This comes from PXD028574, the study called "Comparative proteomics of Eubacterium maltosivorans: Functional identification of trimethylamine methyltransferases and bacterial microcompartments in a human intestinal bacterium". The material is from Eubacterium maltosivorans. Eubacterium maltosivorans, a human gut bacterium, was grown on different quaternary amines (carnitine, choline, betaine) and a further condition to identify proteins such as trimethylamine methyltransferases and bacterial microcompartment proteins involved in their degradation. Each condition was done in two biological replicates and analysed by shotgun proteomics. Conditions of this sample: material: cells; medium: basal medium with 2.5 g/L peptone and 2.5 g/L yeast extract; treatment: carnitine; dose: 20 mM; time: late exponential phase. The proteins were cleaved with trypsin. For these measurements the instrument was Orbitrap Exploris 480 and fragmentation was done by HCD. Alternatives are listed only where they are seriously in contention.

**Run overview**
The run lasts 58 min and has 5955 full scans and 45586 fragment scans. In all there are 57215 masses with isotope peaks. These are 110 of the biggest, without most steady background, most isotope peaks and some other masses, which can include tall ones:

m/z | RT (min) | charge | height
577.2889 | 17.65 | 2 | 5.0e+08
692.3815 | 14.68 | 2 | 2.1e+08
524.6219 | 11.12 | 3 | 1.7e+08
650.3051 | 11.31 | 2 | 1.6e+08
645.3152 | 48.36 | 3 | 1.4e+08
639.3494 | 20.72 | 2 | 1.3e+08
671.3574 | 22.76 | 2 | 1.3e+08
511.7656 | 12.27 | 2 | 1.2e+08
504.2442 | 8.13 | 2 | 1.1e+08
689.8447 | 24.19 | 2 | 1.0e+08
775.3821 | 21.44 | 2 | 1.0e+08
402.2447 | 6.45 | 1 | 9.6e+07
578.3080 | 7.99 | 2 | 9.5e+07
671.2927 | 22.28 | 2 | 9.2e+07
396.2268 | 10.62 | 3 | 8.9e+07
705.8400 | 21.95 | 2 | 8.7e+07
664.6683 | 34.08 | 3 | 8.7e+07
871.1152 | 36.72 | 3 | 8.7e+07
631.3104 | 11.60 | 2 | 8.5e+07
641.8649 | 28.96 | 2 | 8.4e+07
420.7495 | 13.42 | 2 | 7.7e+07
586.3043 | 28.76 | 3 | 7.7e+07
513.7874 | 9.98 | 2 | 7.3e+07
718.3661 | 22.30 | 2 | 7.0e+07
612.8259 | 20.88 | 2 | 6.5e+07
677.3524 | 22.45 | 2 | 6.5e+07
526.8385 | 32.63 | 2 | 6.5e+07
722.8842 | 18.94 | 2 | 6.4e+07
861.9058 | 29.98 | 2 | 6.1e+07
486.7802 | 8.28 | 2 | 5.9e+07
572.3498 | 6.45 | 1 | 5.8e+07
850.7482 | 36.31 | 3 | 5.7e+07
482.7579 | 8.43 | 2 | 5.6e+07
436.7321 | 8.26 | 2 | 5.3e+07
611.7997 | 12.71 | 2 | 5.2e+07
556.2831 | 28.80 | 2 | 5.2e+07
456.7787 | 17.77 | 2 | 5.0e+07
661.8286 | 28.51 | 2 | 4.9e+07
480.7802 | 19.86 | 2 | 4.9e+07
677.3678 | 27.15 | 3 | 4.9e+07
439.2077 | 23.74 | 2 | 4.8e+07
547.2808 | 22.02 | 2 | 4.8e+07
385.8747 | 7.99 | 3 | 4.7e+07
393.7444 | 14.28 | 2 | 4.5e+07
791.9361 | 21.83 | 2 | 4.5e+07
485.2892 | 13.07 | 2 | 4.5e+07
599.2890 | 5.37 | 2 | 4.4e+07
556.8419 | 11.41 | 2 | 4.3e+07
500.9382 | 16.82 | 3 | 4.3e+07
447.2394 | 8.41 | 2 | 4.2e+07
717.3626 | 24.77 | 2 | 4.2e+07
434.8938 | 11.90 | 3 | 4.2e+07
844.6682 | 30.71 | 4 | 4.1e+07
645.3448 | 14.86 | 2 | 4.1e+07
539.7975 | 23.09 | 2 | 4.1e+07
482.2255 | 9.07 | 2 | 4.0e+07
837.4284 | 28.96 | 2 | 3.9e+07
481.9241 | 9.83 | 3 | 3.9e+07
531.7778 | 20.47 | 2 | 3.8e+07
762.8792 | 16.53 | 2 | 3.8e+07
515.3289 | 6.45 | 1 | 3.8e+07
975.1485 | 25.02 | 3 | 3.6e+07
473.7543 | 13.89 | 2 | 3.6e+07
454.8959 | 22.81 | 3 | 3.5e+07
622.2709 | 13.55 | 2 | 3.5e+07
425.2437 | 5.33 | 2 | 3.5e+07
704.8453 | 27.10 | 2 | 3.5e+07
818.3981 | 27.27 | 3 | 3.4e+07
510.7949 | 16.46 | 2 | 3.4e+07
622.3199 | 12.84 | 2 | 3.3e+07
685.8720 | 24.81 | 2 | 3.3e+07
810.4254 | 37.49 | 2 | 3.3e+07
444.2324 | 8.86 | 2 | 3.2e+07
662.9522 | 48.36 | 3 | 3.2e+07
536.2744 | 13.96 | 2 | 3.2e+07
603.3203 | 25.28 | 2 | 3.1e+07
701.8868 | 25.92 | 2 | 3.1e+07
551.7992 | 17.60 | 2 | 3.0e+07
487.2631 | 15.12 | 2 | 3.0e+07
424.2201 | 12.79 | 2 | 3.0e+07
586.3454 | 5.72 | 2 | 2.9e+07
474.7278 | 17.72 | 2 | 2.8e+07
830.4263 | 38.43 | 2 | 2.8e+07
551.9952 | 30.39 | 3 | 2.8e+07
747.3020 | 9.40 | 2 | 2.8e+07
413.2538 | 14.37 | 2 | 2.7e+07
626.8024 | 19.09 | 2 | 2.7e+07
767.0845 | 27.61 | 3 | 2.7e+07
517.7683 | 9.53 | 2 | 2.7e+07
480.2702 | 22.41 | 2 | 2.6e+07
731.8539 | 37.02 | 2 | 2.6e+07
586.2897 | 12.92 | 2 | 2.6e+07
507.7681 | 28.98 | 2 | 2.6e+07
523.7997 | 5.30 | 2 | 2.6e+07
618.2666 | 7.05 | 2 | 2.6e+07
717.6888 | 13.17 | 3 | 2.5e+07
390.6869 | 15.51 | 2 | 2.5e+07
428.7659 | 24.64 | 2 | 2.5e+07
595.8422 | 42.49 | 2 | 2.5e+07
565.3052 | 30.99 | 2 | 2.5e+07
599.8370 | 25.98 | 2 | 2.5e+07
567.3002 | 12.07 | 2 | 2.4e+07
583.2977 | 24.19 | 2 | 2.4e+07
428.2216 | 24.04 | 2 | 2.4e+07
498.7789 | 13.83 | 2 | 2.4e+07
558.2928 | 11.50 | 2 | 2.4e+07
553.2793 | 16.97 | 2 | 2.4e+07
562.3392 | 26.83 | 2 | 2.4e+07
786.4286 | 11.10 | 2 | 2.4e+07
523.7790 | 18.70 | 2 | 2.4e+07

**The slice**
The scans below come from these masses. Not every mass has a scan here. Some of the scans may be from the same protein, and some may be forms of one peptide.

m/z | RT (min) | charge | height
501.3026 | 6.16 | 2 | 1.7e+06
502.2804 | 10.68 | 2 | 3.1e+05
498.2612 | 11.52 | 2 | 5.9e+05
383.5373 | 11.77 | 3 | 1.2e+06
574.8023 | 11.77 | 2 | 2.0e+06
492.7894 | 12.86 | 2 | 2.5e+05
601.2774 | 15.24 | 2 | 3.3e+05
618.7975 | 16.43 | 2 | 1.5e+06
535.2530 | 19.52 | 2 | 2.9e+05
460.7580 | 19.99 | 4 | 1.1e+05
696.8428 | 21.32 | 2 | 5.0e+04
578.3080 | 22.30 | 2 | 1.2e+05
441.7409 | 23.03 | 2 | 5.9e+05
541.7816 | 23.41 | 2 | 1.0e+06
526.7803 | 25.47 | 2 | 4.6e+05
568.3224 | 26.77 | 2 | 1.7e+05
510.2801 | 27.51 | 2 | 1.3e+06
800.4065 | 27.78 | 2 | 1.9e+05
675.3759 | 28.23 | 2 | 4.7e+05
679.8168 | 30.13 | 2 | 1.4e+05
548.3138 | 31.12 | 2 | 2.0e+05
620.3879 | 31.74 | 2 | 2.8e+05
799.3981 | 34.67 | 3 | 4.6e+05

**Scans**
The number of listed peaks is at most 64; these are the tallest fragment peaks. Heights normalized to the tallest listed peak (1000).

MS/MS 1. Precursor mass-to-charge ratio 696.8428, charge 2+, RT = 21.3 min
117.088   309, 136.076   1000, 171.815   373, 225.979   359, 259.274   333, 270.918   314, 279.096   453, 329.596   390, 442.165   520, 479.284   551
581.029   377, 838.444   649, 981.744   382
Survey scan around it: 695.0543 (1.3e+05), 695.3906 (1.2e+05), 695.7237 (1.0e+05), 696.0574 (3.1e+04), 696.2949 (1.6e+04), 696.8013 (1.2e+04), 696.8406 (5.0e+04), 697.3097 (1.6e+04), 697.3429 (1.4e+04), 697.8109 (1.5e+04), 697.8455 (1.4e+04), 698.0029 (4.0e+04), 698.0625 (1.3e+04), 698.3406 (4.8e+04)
Matches:
#1 YDYITDKFTAR (90%)
Protein: Alpha/beta hydrolase (CPZ25_016475, A0A4P9CB59)
Peak annotations: 838.444 = y7+ | 279.096 = b2+ | 442.165 = b3+ | 136.076 = immonium Y

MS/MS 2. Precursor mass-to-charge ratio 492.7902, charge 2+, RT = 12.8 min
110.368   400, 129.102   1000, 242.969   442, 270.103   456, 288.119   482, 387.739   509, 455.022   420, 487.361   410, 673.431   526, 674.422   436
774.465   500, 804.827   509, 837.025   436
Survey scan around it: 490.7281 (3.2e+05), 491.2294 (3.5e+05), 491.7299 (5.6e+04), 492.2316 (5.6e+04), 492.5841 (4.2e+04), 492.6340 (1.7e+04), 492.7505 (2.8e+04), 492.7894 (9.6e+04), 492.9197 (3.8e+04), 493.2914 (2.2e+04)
Matches:
#1 (pyro)-QVTGEVLKK (90%)
Protein: N-acetyl-gamma-glutamyl-phosphate reductase (argC, A0A4P9C4X8)
Peak annotations: 487.361 = y4+ | 673.431 = y6+ | 774.465 = y7+ | 387.739 = y7++ | 129.102 = y1-H2O+ | 288.119 = int. TGE

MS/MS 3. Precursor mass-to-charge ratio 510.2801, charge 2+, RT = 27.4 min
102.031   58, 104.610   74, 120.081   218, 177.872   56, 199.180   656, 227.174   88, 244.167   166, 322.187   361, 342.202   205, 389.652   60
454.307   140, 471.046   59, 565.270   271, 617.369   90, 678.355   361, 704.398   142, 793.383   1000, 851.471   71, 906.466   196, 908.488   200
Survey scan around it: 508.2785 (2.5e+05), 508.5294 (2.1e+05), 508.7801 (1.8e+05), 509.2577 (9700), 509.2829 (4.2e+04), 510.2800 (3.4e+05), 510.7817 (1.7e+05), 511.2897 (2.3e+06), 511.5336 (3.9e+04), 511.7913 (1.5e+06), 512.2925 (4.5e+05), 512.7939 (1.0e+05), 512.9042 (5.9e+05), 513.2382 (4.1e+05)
Matches:
#1 IIDLGADFR (99%)
Protein: N-acetyl-gamma-glutamyl-phosphate reductase (argC, A0A4P9C4X8)
Peak annotations: 322.187 = y2+ | 565.270 = y5+ | 678.355 = y6+ | 793.383 = y7+ | 906.466 = y8+ | 227.174 = b2+ | 342.202 = b3+ | 199.180 = a2+ | 120.081 = immonium F

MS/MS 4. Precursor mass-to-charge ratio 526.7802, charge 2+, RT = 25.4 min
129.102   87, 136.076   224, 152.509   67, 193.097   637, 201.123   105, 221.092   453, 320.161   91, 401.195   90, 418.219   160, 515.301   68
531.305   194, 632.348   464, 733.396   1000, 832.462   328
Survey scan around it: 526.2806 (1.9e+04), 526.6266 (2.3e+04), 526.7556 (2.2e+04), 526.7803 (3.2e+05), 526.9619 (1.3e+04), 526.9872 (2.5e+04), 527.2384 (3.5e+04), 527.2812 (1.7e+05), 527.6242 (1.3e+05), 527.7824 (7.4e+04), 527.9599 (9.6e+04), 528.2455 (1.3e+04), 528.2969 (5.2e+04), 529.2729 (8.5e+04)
Matches:
#1 GYVTTIWGR (99%)
Protein: DNA polymerase I (polA, A0A4P9CBY3)
Peak annotations: 418.219 = y3+ | 531.305 = y4+ | 632.348 = y5+ | 733.396 = y6+ | 832.462 = y7+ | 221.092 = b2+ | 320.161 = b3+ | 401.195 = y3-NH3+ | 193.097 = a2+ | 201.123 = int. VT | 136.076 = immonium Y

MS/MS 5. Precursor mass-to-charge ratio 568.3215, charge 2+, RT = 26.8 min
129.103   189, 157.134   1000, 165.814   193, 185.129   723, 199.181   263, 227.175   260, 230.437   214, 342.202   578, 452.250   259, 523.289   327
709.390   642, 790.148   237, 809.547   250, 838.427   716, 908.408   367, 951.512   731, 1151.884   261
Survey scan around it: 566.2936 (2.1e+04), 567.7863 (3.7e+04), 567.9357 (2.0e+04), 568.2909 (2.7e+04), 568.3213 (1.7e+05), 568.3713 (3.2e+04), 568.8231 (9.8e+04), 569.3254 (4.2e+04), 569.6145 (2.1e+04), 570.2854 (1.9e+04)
Matches:
#1 ALLESVAFGTK (99%)
Protein: Carbohydrate kinase (CPZ25_000520, A0A4P9C3B0)
Peak annotations: 452.250 = y4+ | 523.289 = y5+ | 709.390 = y7+ | 838.427 = y8+ | 951.512 = y9+ | 185.129 = b2+ | 129.103 = y1-H2O+ | 157.134 = a2+ | 199.181 = int. LL-CO | 227.175 = int. LL

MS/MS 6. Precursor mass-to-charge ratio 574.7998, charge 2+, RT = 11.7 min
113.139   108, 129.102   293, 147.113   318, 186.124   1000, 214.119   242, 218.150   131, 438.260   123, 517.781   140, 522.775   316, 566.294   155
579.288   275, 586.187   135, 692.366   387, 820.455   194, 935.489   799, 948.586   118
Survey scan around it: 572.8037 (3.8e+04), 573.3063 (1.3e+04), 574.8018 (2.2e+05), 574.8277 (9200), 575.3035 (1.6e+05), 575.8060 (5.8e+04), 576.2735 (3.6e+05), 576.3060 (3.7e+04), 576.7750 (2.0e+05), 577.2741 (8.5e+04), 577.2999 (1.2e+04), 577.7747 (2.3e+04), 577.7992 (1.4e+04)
Matches:
#1 NVDKLTEMAK (99%)
Protein: Aldehyde dehydrogenase EutE (CPZ25_010665, A0A4P9CFU1)
Peak annotations: 147.113 = y1+ | 218.150 = y2+ | 579.288 = y5+ | 692.366 = y6+ | 820.455 = y7+ | 935.489 = y8+ | 517.781 = y9++ | 214.119 = b2+ | 129.102 = y1-H2O+ | 186.124 = a2+ | 566.294 = precursor-NH3++

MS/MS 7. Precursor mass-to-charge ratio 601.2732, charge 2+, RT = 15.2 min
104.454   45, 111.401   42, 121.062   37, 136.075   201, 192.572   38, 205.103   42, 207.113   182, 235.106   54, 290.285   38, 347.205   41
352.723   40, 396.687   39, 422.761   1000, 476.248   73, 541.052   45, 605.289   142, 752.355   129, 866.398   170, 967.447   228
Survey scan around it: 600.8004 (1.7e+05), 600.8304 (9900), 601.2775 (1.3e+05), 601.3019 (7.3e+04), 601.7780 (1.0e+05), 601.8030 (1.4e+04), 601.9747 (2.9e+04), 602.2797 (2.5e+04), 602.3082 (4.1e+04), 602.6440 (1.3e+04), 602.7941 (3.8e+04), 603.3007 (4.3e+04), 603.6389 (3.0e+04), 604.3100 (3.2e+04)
Matches:
#1 AYTNFEEATR (90%)
Protein: Carbohydrate kinase (CPZ25_000520, A0A4P9C3B0)
Peak annotations: 347.205 = y3+ | 476.248 = y4+ | 605.289 = y5+ | 752.355 = y6+ | 866.398 = y7+ | 967.447 = y8+ | 235.106 = b2+ | 207.113 = a2+ | 136.075 = immonium Y

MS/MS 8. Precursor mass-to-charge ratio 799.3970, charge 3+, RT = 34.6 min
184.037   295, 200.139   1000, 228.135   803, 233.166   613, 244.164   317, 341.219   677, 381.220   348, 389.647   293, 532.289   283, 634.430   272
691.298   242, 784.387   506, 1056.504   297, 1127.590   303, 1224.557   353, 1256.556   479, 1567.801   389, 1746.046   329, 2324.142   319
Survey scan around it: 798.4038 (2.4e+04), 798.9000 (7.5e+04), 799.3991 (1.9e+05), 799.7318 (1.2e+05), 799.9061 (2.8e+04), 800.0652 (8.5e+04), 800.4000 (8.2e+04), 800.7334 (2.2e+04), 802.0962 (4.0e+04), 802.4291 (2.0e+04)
Matches:
#1 NLIVTCANPTIEAANEMMVHPK (90%)
Protein: Aldehyde dehydrogenase EutE (CPZ25_010665, A0A4P9CFU1)
Peak annotations: 244.164 = y2+ | 381.220 = y3+ | 1056.504 = y9+ | 1256.556 = y11+ | 784.387 = y14++ | 228.135 = b2+ | 341.219 = b3+ | 200.139 = a2+

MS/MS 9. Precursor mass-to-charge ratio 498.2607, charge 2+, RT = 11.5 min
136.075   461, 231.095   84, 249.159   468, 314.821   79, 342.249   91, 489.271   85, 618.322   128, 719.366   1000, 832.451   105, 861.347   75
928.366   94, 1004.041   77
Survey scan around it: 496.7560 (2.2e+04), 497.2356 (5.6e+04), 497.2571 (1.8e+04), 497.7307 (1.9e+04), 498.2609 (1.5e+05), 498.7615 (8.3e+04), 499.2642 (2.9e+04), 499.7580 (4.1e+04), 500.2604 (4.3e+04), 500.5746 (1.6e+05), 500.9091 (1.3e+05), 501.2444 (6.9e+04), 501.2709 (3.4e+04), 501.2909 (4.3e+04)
Matches:
#1 YITEINSR (99%)
Protein: DNA polymerase I (polA, A0A4P9CBY3)
Peak annotations: 489.271 = y4+ | 618.322 = y5+ | 719.366 = y6+ | 832.451 = y7+ | 249.159 = a2+ | 136.075 = immonium Y

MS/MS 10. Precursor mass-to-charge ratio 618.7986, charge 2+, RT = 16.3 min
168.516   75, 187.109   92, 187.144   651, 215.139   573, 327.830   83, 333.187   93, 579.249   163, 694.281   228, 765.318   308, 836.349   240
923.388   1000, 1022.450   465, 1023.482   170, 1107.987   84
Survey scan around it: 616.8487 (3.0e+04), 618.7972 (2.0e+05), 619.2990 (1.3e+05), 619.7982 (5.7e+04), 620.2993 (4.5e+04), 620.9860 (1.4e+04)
Matches:
#1 TLVSAADMDSAR (99%)
Protein: DNA polymerase I (polA, A0A4P9CBY3)
Peak annotations: 333.187 = y3+ | 579.249 = y5+ | 694.281 = y6+ | 765.318 = y7+ | 836.349 = y8+ | 923.388 = y9+ | 1022.450 = y10+ | 215.139 = b2+ | 187.144 = a2+ | 187.109 = int. VS

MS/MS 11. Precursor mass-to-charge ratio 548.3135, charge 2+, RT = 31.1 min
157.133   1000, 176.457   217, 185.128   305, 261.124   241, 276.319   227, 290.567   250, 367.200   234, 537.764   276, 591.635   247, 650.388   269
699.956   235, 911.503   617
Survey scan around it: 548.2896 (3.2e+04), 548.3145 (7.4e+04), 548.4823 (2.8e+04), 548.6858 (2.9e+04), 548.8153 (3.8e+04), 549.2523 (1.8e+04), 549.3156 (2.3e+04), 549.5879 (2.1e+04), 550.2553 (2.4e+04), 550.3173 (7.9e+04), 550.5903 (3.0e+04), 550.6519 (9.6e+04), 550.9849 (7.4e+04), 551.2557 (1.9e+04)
Matches:
#1 AINFGLIYGK (90%)
Protein: DNA polymerase I (polA, A0A4P9CBY3)
Peak annotations: 367.200 = y3+ | 650.388 = y6+ | 911.503 = y8+ | 185.128 = b2+ | 157.133 = a2+

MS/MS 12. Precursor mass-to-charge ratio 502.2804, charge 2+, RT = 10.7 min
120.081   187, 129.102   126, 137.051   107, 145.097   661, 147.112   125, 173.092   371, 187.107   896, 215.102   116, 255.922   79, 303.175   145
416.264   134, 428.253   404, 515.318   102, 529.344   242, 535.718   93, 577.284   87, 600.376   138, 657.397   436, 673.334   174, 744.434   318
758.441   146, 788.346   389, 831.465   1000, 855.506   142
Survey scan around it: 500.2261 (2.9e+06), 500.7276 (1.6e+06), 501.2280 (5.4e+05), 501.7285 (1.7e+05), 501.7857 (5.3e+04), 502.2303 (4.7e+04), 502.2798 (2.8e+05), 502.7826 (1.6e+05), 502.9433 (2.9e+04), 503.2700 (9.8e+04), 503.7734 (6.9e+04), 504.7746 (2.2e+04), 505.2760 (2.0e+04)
Matches:
#1 TASSGALIGAR (99%)
Protein: DAK2 domain-containing protein (CPZ25_006650, A0A4P9C6I4)
Peak annotations: 303.175 = y3+ | 416.264 = y4+ | 529.344 = y5+ | 600.376 = y6+ | 657.397 = y7+ | 744.434 = y8+ | 831.465 = y9+ | 173.092 = b2+ | 145.097 = a2+

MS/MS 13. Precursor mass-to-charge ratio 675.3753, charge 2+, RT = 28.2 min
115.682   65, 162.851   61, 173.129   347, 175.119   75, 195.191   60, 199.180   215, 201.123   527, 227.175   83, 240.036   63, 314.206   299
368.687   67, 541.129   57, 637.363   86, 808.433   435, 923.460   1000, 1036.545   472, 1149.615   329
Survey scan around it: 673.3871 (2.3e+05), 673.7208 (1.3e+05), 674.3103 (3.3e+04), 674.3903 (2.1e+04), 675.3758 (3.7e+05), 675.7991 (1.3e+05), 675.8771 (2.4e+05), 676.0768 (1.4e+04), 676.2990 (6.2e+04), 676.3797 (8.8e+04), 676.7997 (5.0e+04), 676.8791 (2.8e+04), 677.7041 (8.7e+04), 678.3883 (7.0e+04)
Matches:
#1 SILIDGNSLVYR (99%)
Protein: DNA polymerase I (polA, A0A4P9CBY3)
Peak annotations: 175.119 = y1+ | 637.363 = y5+ | 808.433 = y7+ | 923.460 = y8+ | 1036.545 = y9+ | 1149.615 = y10+ | 201.123 = b2+ | 314.206 = b3+ | 173.129 = a2+ | 199.180 = int. IL-CO | 227.175 = int. IL

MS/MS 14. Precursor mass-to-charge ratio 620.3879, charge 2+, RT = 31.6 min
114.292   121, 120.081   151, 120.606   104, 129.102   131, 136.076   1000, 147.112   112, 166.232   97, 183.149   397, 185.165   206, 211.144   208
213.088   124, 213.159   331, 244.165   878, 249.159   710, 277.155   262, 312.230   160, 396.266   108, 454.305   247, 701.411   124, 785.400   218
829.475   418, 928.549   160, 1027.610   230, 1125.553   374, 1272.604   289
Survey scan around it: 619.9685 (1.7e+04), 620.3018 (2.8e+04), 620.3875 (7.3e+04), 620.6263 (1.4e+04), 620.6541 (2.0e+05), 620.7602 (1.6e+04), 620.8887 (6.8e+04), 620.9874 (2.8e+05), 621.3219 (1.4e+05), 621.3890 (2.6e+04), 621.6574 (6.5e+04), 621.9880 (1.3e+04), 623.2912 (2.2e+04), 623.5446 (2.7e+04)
Matches:
#1 VIVVGAIDNLVK (90%)
Protein: N-acetyl-gamma-glutamyl-phosphate reductase (argC, A0A4P9C4X8)
Peak annotations: 147.112 = y1+ | 701.411 = y6+ | 829.475 = y8+ | 928.549 = y9+ | 1027.610 = y10+ | 213.159 = b2+ | 312.230 = b3+ | 129.102 = y1-H2O+ | 185.165 = a2+

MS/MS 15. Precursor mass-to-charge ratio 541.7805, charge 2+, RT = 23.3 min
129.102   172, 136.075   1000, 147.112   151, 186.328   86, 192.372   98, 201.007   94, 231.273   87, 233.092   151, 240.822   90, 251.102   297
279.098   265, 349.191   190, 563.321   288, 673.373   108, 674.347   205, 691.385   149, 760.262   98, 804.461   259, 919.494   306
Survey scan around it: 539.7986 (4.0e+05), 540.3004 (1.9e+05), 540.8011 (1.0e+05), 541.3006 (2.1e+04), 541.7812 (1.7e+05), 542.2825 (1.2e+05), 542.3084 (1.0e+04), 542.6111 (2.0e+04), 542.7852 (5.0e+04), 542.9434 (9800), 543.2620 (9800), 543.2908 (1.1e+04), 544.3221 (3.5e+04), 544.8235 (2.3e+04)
Matches:
#1 YDLQTIAMK (99%)
Protein: DNA polymerase I (polA, A0A4P9CBY3)
Peak annotations: 147.112 = y1+ | 349.191 = y3+ | 563.321 = y5+ | 691.385 = y6+ | 804.461 = y7+ | 919.494 = y8+ | 279.098 = b2+ | 129.102 = y1-H2O+ | 673.373 = y6-H2O+ | 674.347 = y6-NH3+ | 251.102 = a2+ | 136.075 = immonium Y

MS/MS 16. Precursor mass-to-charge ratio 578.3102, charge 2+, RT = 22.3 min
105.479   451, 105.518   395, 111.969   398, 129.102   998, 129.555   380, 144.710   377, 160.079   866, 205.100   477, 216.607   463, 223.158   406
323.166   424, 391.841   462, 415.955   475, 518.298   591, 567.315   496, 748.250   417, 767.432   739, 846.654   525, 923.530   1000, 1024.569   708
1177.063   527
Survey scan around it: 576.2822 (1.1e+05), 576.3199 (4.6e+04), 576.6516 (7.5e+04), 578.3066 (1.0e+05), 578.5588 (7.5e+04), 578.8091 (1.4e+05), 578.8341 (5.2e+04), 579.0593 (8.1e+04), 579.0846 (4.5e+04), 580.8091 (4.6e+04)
Matches:
#1 MTGVSLYSVAK (90%)
Protein: DAK2 domain-containing protein (CPZ25_006650, A0A4P9C6I4)
Peak annotations: 567.315 = y5+ | 767.432 = y7+ | 923.530 = y9+ | 1024.569 = y10+ | 129.102 = y1-H2O+ | 205.100 = a2+

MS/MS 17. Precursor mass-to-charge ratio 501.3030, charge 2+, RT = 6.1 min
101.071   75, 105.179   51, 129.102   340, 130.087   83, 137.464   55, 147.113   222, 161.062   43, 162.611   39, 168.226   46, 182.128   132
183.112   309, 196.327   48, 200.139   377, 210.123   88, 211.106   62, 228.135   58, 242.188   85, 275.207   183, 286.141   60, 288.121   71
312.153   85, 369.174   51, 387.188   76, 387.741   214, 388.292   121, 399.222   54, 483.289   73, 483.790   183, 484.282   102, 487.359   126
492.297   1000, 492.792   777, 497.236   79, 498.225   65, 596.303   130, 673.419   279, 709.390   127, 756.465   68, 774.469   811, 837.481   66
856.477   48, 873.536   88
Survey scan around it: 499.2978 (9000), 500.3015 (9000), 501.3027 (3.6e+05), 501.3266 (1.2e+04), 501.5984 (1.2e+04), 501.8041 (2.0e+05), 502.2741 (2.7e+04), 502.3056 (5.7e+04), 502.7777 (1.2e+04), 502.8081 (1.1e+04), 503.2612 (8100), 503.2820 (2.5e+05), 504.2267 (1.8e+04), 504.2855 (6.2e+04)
Against scan 2, the neutral mass is about 17.03 Da heavier. The peaks in common include that scan's y4+, y6+, y7+ and y7++.
Matches:
#1 QVTGEVLKK (99%)
Protein: N-acetyl-gamma-glutamyl-phosphate reductase (argC, A0A4P9C4X8)
Peak annotations: 147.113 = y1+ | 275.207 = y2+ | 388.292 = y3+ | 487.359 = y4+ | 673.419 = y6+ | 774.469 = y7+ | 387.741 = y7++ | 873.536 = y8+ | 228.135 = b2+ | 129.102 = y1-H2O+ | 130.087 = y1-NH3+ | 756.465 = y7-H2O+ | 210.123 = b2-H2O+ | 211.106 = b2-NH3+ | 312.153 = b3-NH3+ | 369.174 = b4-NH3+ | 497.236 = b5-H2O+ | 498.225 = b5-NH3+ | 596.303 = b6-H2O+ | 709.390 = b7-H2O+ | 837.481 = b8-H2O+ | 101.071 = a1+ | 200.139 = a2+ | 492.297 = precursor-H2O++ | 492.792 = precursor-NH3++ | 242.188 = int. LK | 286.141 = int. GEV | 387.188 = int. VTGE | 399.222 = int. GEVL

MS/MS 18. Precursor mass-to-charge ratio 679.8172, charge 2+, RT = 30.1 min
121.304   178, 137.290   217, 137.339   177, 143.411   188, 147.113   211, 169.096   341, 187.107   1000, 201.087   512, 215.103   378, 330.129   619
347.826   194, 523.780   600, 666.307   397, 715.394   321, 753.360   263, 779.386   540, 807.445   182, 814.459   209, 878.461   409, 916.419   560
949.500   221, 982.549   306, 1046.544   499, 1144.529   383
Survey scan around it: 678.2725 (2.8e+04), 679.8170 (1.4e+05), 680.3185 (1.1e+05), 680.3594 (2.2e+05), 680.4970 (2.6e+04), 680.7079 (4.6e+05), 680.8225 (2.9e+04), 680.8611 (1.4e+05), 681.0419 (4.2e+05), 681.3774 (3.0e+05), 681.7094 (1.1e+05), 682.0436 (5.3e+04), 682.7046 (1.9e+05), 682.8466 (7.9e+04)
Matches:
#1 DVDIYEQWYK (99%)
Protein: N-acetyl-gamma-glutamyl-phosphate reductase (argC, A0A4P9C4X8)
Peak annotations: 147.113 = y1+ | 753.360 = y5+ | 916.419 = y6+ | 1144.529 = y8+ | 215.103 = b2+ | 330.129 = b3+ | 187.107 = a2+

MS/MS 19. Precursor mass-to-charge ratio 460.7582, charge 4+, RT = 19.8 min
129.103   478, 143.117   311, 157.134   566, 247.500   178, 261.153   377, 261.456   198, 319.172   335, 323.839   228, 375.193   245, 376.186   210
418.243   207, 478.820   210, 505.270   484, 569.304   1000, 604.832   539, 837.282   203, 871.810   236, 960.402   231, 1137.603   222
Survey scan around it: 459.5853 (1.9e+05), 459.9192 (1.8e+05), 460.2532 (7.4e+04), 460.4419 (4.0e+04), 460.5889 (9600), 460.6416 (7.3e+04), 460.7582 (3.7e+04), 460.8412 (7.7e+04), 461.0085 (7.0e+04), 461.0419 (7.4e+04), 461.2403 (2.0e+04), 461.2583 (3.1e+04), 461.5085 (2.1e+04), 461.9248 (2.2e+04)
Matches:
#1 ILYRHPEVEVVSVGSR (90%)
Protein: N-acetyl-gamma-glutamyl-phosphate reductase (argC, A0A4P9C4X8)
Peak annotations: 319.172 = y3+ | 418.243 = y4+ | 505.270 = y5+ | 1137.603 = b9+ | 569.304 = b9++

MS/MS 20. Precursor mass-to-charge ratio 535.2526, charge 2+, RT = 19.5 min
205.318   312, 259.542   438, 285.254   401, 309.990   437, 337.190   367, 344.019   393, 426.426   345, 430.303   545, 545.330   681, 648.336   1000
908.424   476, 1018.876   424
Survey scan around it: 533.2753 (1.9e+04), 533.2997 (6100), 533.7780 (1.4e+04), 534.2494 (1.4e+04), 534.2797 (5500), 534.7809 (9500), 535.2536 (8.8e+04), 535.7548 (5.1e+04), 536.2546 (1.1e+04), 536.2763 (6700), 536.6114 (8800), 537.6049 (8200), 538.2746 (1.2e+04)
Matches:
#1 GSNYCDIGLK (90%)
Protein: N-acetyl-gamma-glutamyl-phosphate reductase (argC, A0A4P9C4X8)
Peak annotations: 430.303 = y4+ | 545.330 = y5+ | 648.336 = y6+ | 908.424 = y8-NH3+

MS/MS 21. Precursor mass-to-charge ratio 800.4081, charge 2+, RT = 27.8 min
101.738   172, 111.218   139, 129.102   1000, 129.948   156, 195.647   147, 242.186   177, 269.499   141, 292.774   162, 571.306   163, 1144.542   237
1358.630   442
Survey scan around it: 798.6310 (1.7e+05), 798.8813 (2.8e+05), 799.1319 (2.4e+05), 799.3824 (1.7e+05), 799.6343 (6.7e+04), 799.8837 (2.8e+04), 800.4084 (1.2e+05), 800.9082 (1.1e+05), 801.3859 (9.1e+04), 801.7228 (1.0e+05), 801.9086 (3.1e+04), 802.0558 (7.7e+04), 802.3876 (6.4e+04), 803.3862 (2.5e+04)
Matches:
#1 LKDVDIYEQWYK (90%)
Protein: N-acetyl-gamma-glutamyl-phosphate reductase (argC, A0A4P9C4X8)
Peak annotations: 1144.542 = y8+ | 1358.630 = y10+ | 242.186 = b2+ | 571.306 = b5+ | 129.102 = y1-H2O+

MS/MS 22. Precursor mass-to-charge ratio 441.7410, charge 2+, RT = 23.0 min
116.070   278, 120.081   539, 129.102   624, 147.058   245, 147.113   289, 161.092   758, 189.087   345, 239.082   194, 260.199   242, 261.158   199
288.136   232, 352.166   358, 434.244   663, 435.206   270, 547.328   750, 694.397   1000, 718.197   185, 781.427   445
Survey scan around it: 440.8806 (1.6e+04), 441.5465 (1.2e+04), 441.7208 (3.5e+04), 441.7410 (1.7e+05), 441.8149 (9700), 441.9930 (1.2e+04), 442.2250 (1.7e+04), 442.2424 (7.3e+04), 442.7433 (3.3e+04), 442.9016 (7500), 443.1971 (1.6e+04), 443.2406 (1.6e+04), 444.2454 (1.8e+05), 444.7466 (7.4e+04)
Matches:
#1 TSFLC(pam)IK (90%)
Protein: Aldehyde dehydrogenase EutE (CPZ25_010665, A0A4P9CFU1)
Peak annotations: 147.113 = y1+ | 260.199 = y2+ | 434.244 = y3+ | 547.328 = y4+ | 694.397 = y5+ | 781.427 = y6+ | 189.087 = b2+ | 129.102 = y1-H2O+ | 161.092 = a2+ | 261.158 = int. FL | 288.136 = int. LC(pam) | 435.206 = int. FLC(pam) | 120.081 = immonium F

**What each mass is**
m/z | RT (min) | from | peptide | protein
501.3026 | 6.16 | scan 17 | QVTGEVLKK | argC
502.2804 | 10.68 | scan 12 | TASSGALIGAR | DAK2 domain-containing protein (A0A4P9C6I4)
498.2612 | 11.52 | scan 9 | YITEINSR | polA
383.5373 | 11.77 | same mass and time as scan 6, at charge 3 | NVDKLTEMAK | Aldehyde dehydrogenase EutE (A0A4P9CFU1)
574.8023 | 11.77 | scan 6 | NVDKLTEMAK | Aldehyde dehydrogenase EutE (A0A4P9CFU1)
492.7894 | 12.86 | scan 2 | (pyro)-QVTGEVLKK | argC
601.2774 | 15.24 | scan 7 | AYTNFEEATR | Carbohydrate kinase (A0A4P9C3B0)
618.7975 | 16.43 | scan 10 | TLVSAADMDSAR | polA
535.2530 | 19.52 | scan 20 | GSNYCDIGLK | argC
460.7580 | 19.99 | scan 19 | ILYRHPEVEVVSVGSR | argC
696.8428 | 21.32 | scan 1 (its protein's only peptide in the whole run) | YDYITDKFTAR | Alpha/beta hydrolase (A0A4P9CB59) (rests on one peptide)
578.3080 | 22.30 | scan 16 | MTGVSLYSVAK | DAK2 domain-containing protein (A0A4P9C6I4)
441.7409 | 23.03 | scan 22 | TSFLC(pam)IK | Aldehyde dehydrogenase EutE (A0A4P9CFU1)
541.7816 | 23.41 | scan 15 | YDLQTIAMK | polA
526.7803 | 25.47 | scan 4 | GYVTTIWGR | polA
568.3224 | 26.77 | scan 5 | ALLESVAFGTK | Carbohydrate kinase (A0A4P9C3B0)
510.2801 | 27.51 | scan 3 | IIDLGADFR | argC
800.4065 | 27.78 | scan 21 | LKDVDIYEQWYK | argC
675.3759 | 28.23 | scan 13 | SILIDGNSLVYR | polA
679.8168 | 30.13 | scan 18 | DVDIYEQWYK | argC
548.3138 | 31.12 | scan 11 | AINFGLIYGK | polA
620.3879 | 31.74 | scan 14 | VIVVGAIDNLVK | argC
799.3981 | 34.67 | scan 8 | NLIVTCANPTIEAANEMMVHPK | Aldehyde dehydrogenase EutE (A0A4P9CFU1)

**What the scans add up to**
- Scans 2, 3, 14, 17, 18, 19, 20 and 21: 7 peptides of N-acetyl-gamma-glutamyl-phosphate reductase (argC, A0A4P9C4X8). These scans cover residues 20-35, 84-92, 95-115, 288-297 and 305-316 of its 346 residues.
- Scans 4, 9, 10, 11, 13 and 15: 6 peptides of DNA polymerase I (polA, A0A4P9CBY3). These scans cover residues 5-16, 413-421, 439-450, 716-725, 770-778 and 781-788 of its 885 residues.
- Scans 5 and 7: 2 peptides of Carbohydrate kinase (CPZ25_000520, A0A4P9C3B0). These scans cover residues 380-390 and 453-462 of its 502 residues.
- Scans 6, 8 and 22: 3 peptides of Aldehyde dehydrogenase EutE (CPZ25_010665, A0A4P9CFU1). These scans cover residues 173-179, 193-214 and 400-409 of its 467 residues.
- Scans 12 and 16: 2 peptides of DAK2 domain-containing protein (CPZ25_006650, A0A4P9C6I4). These scans cover residues 60-81 of its 539 residues.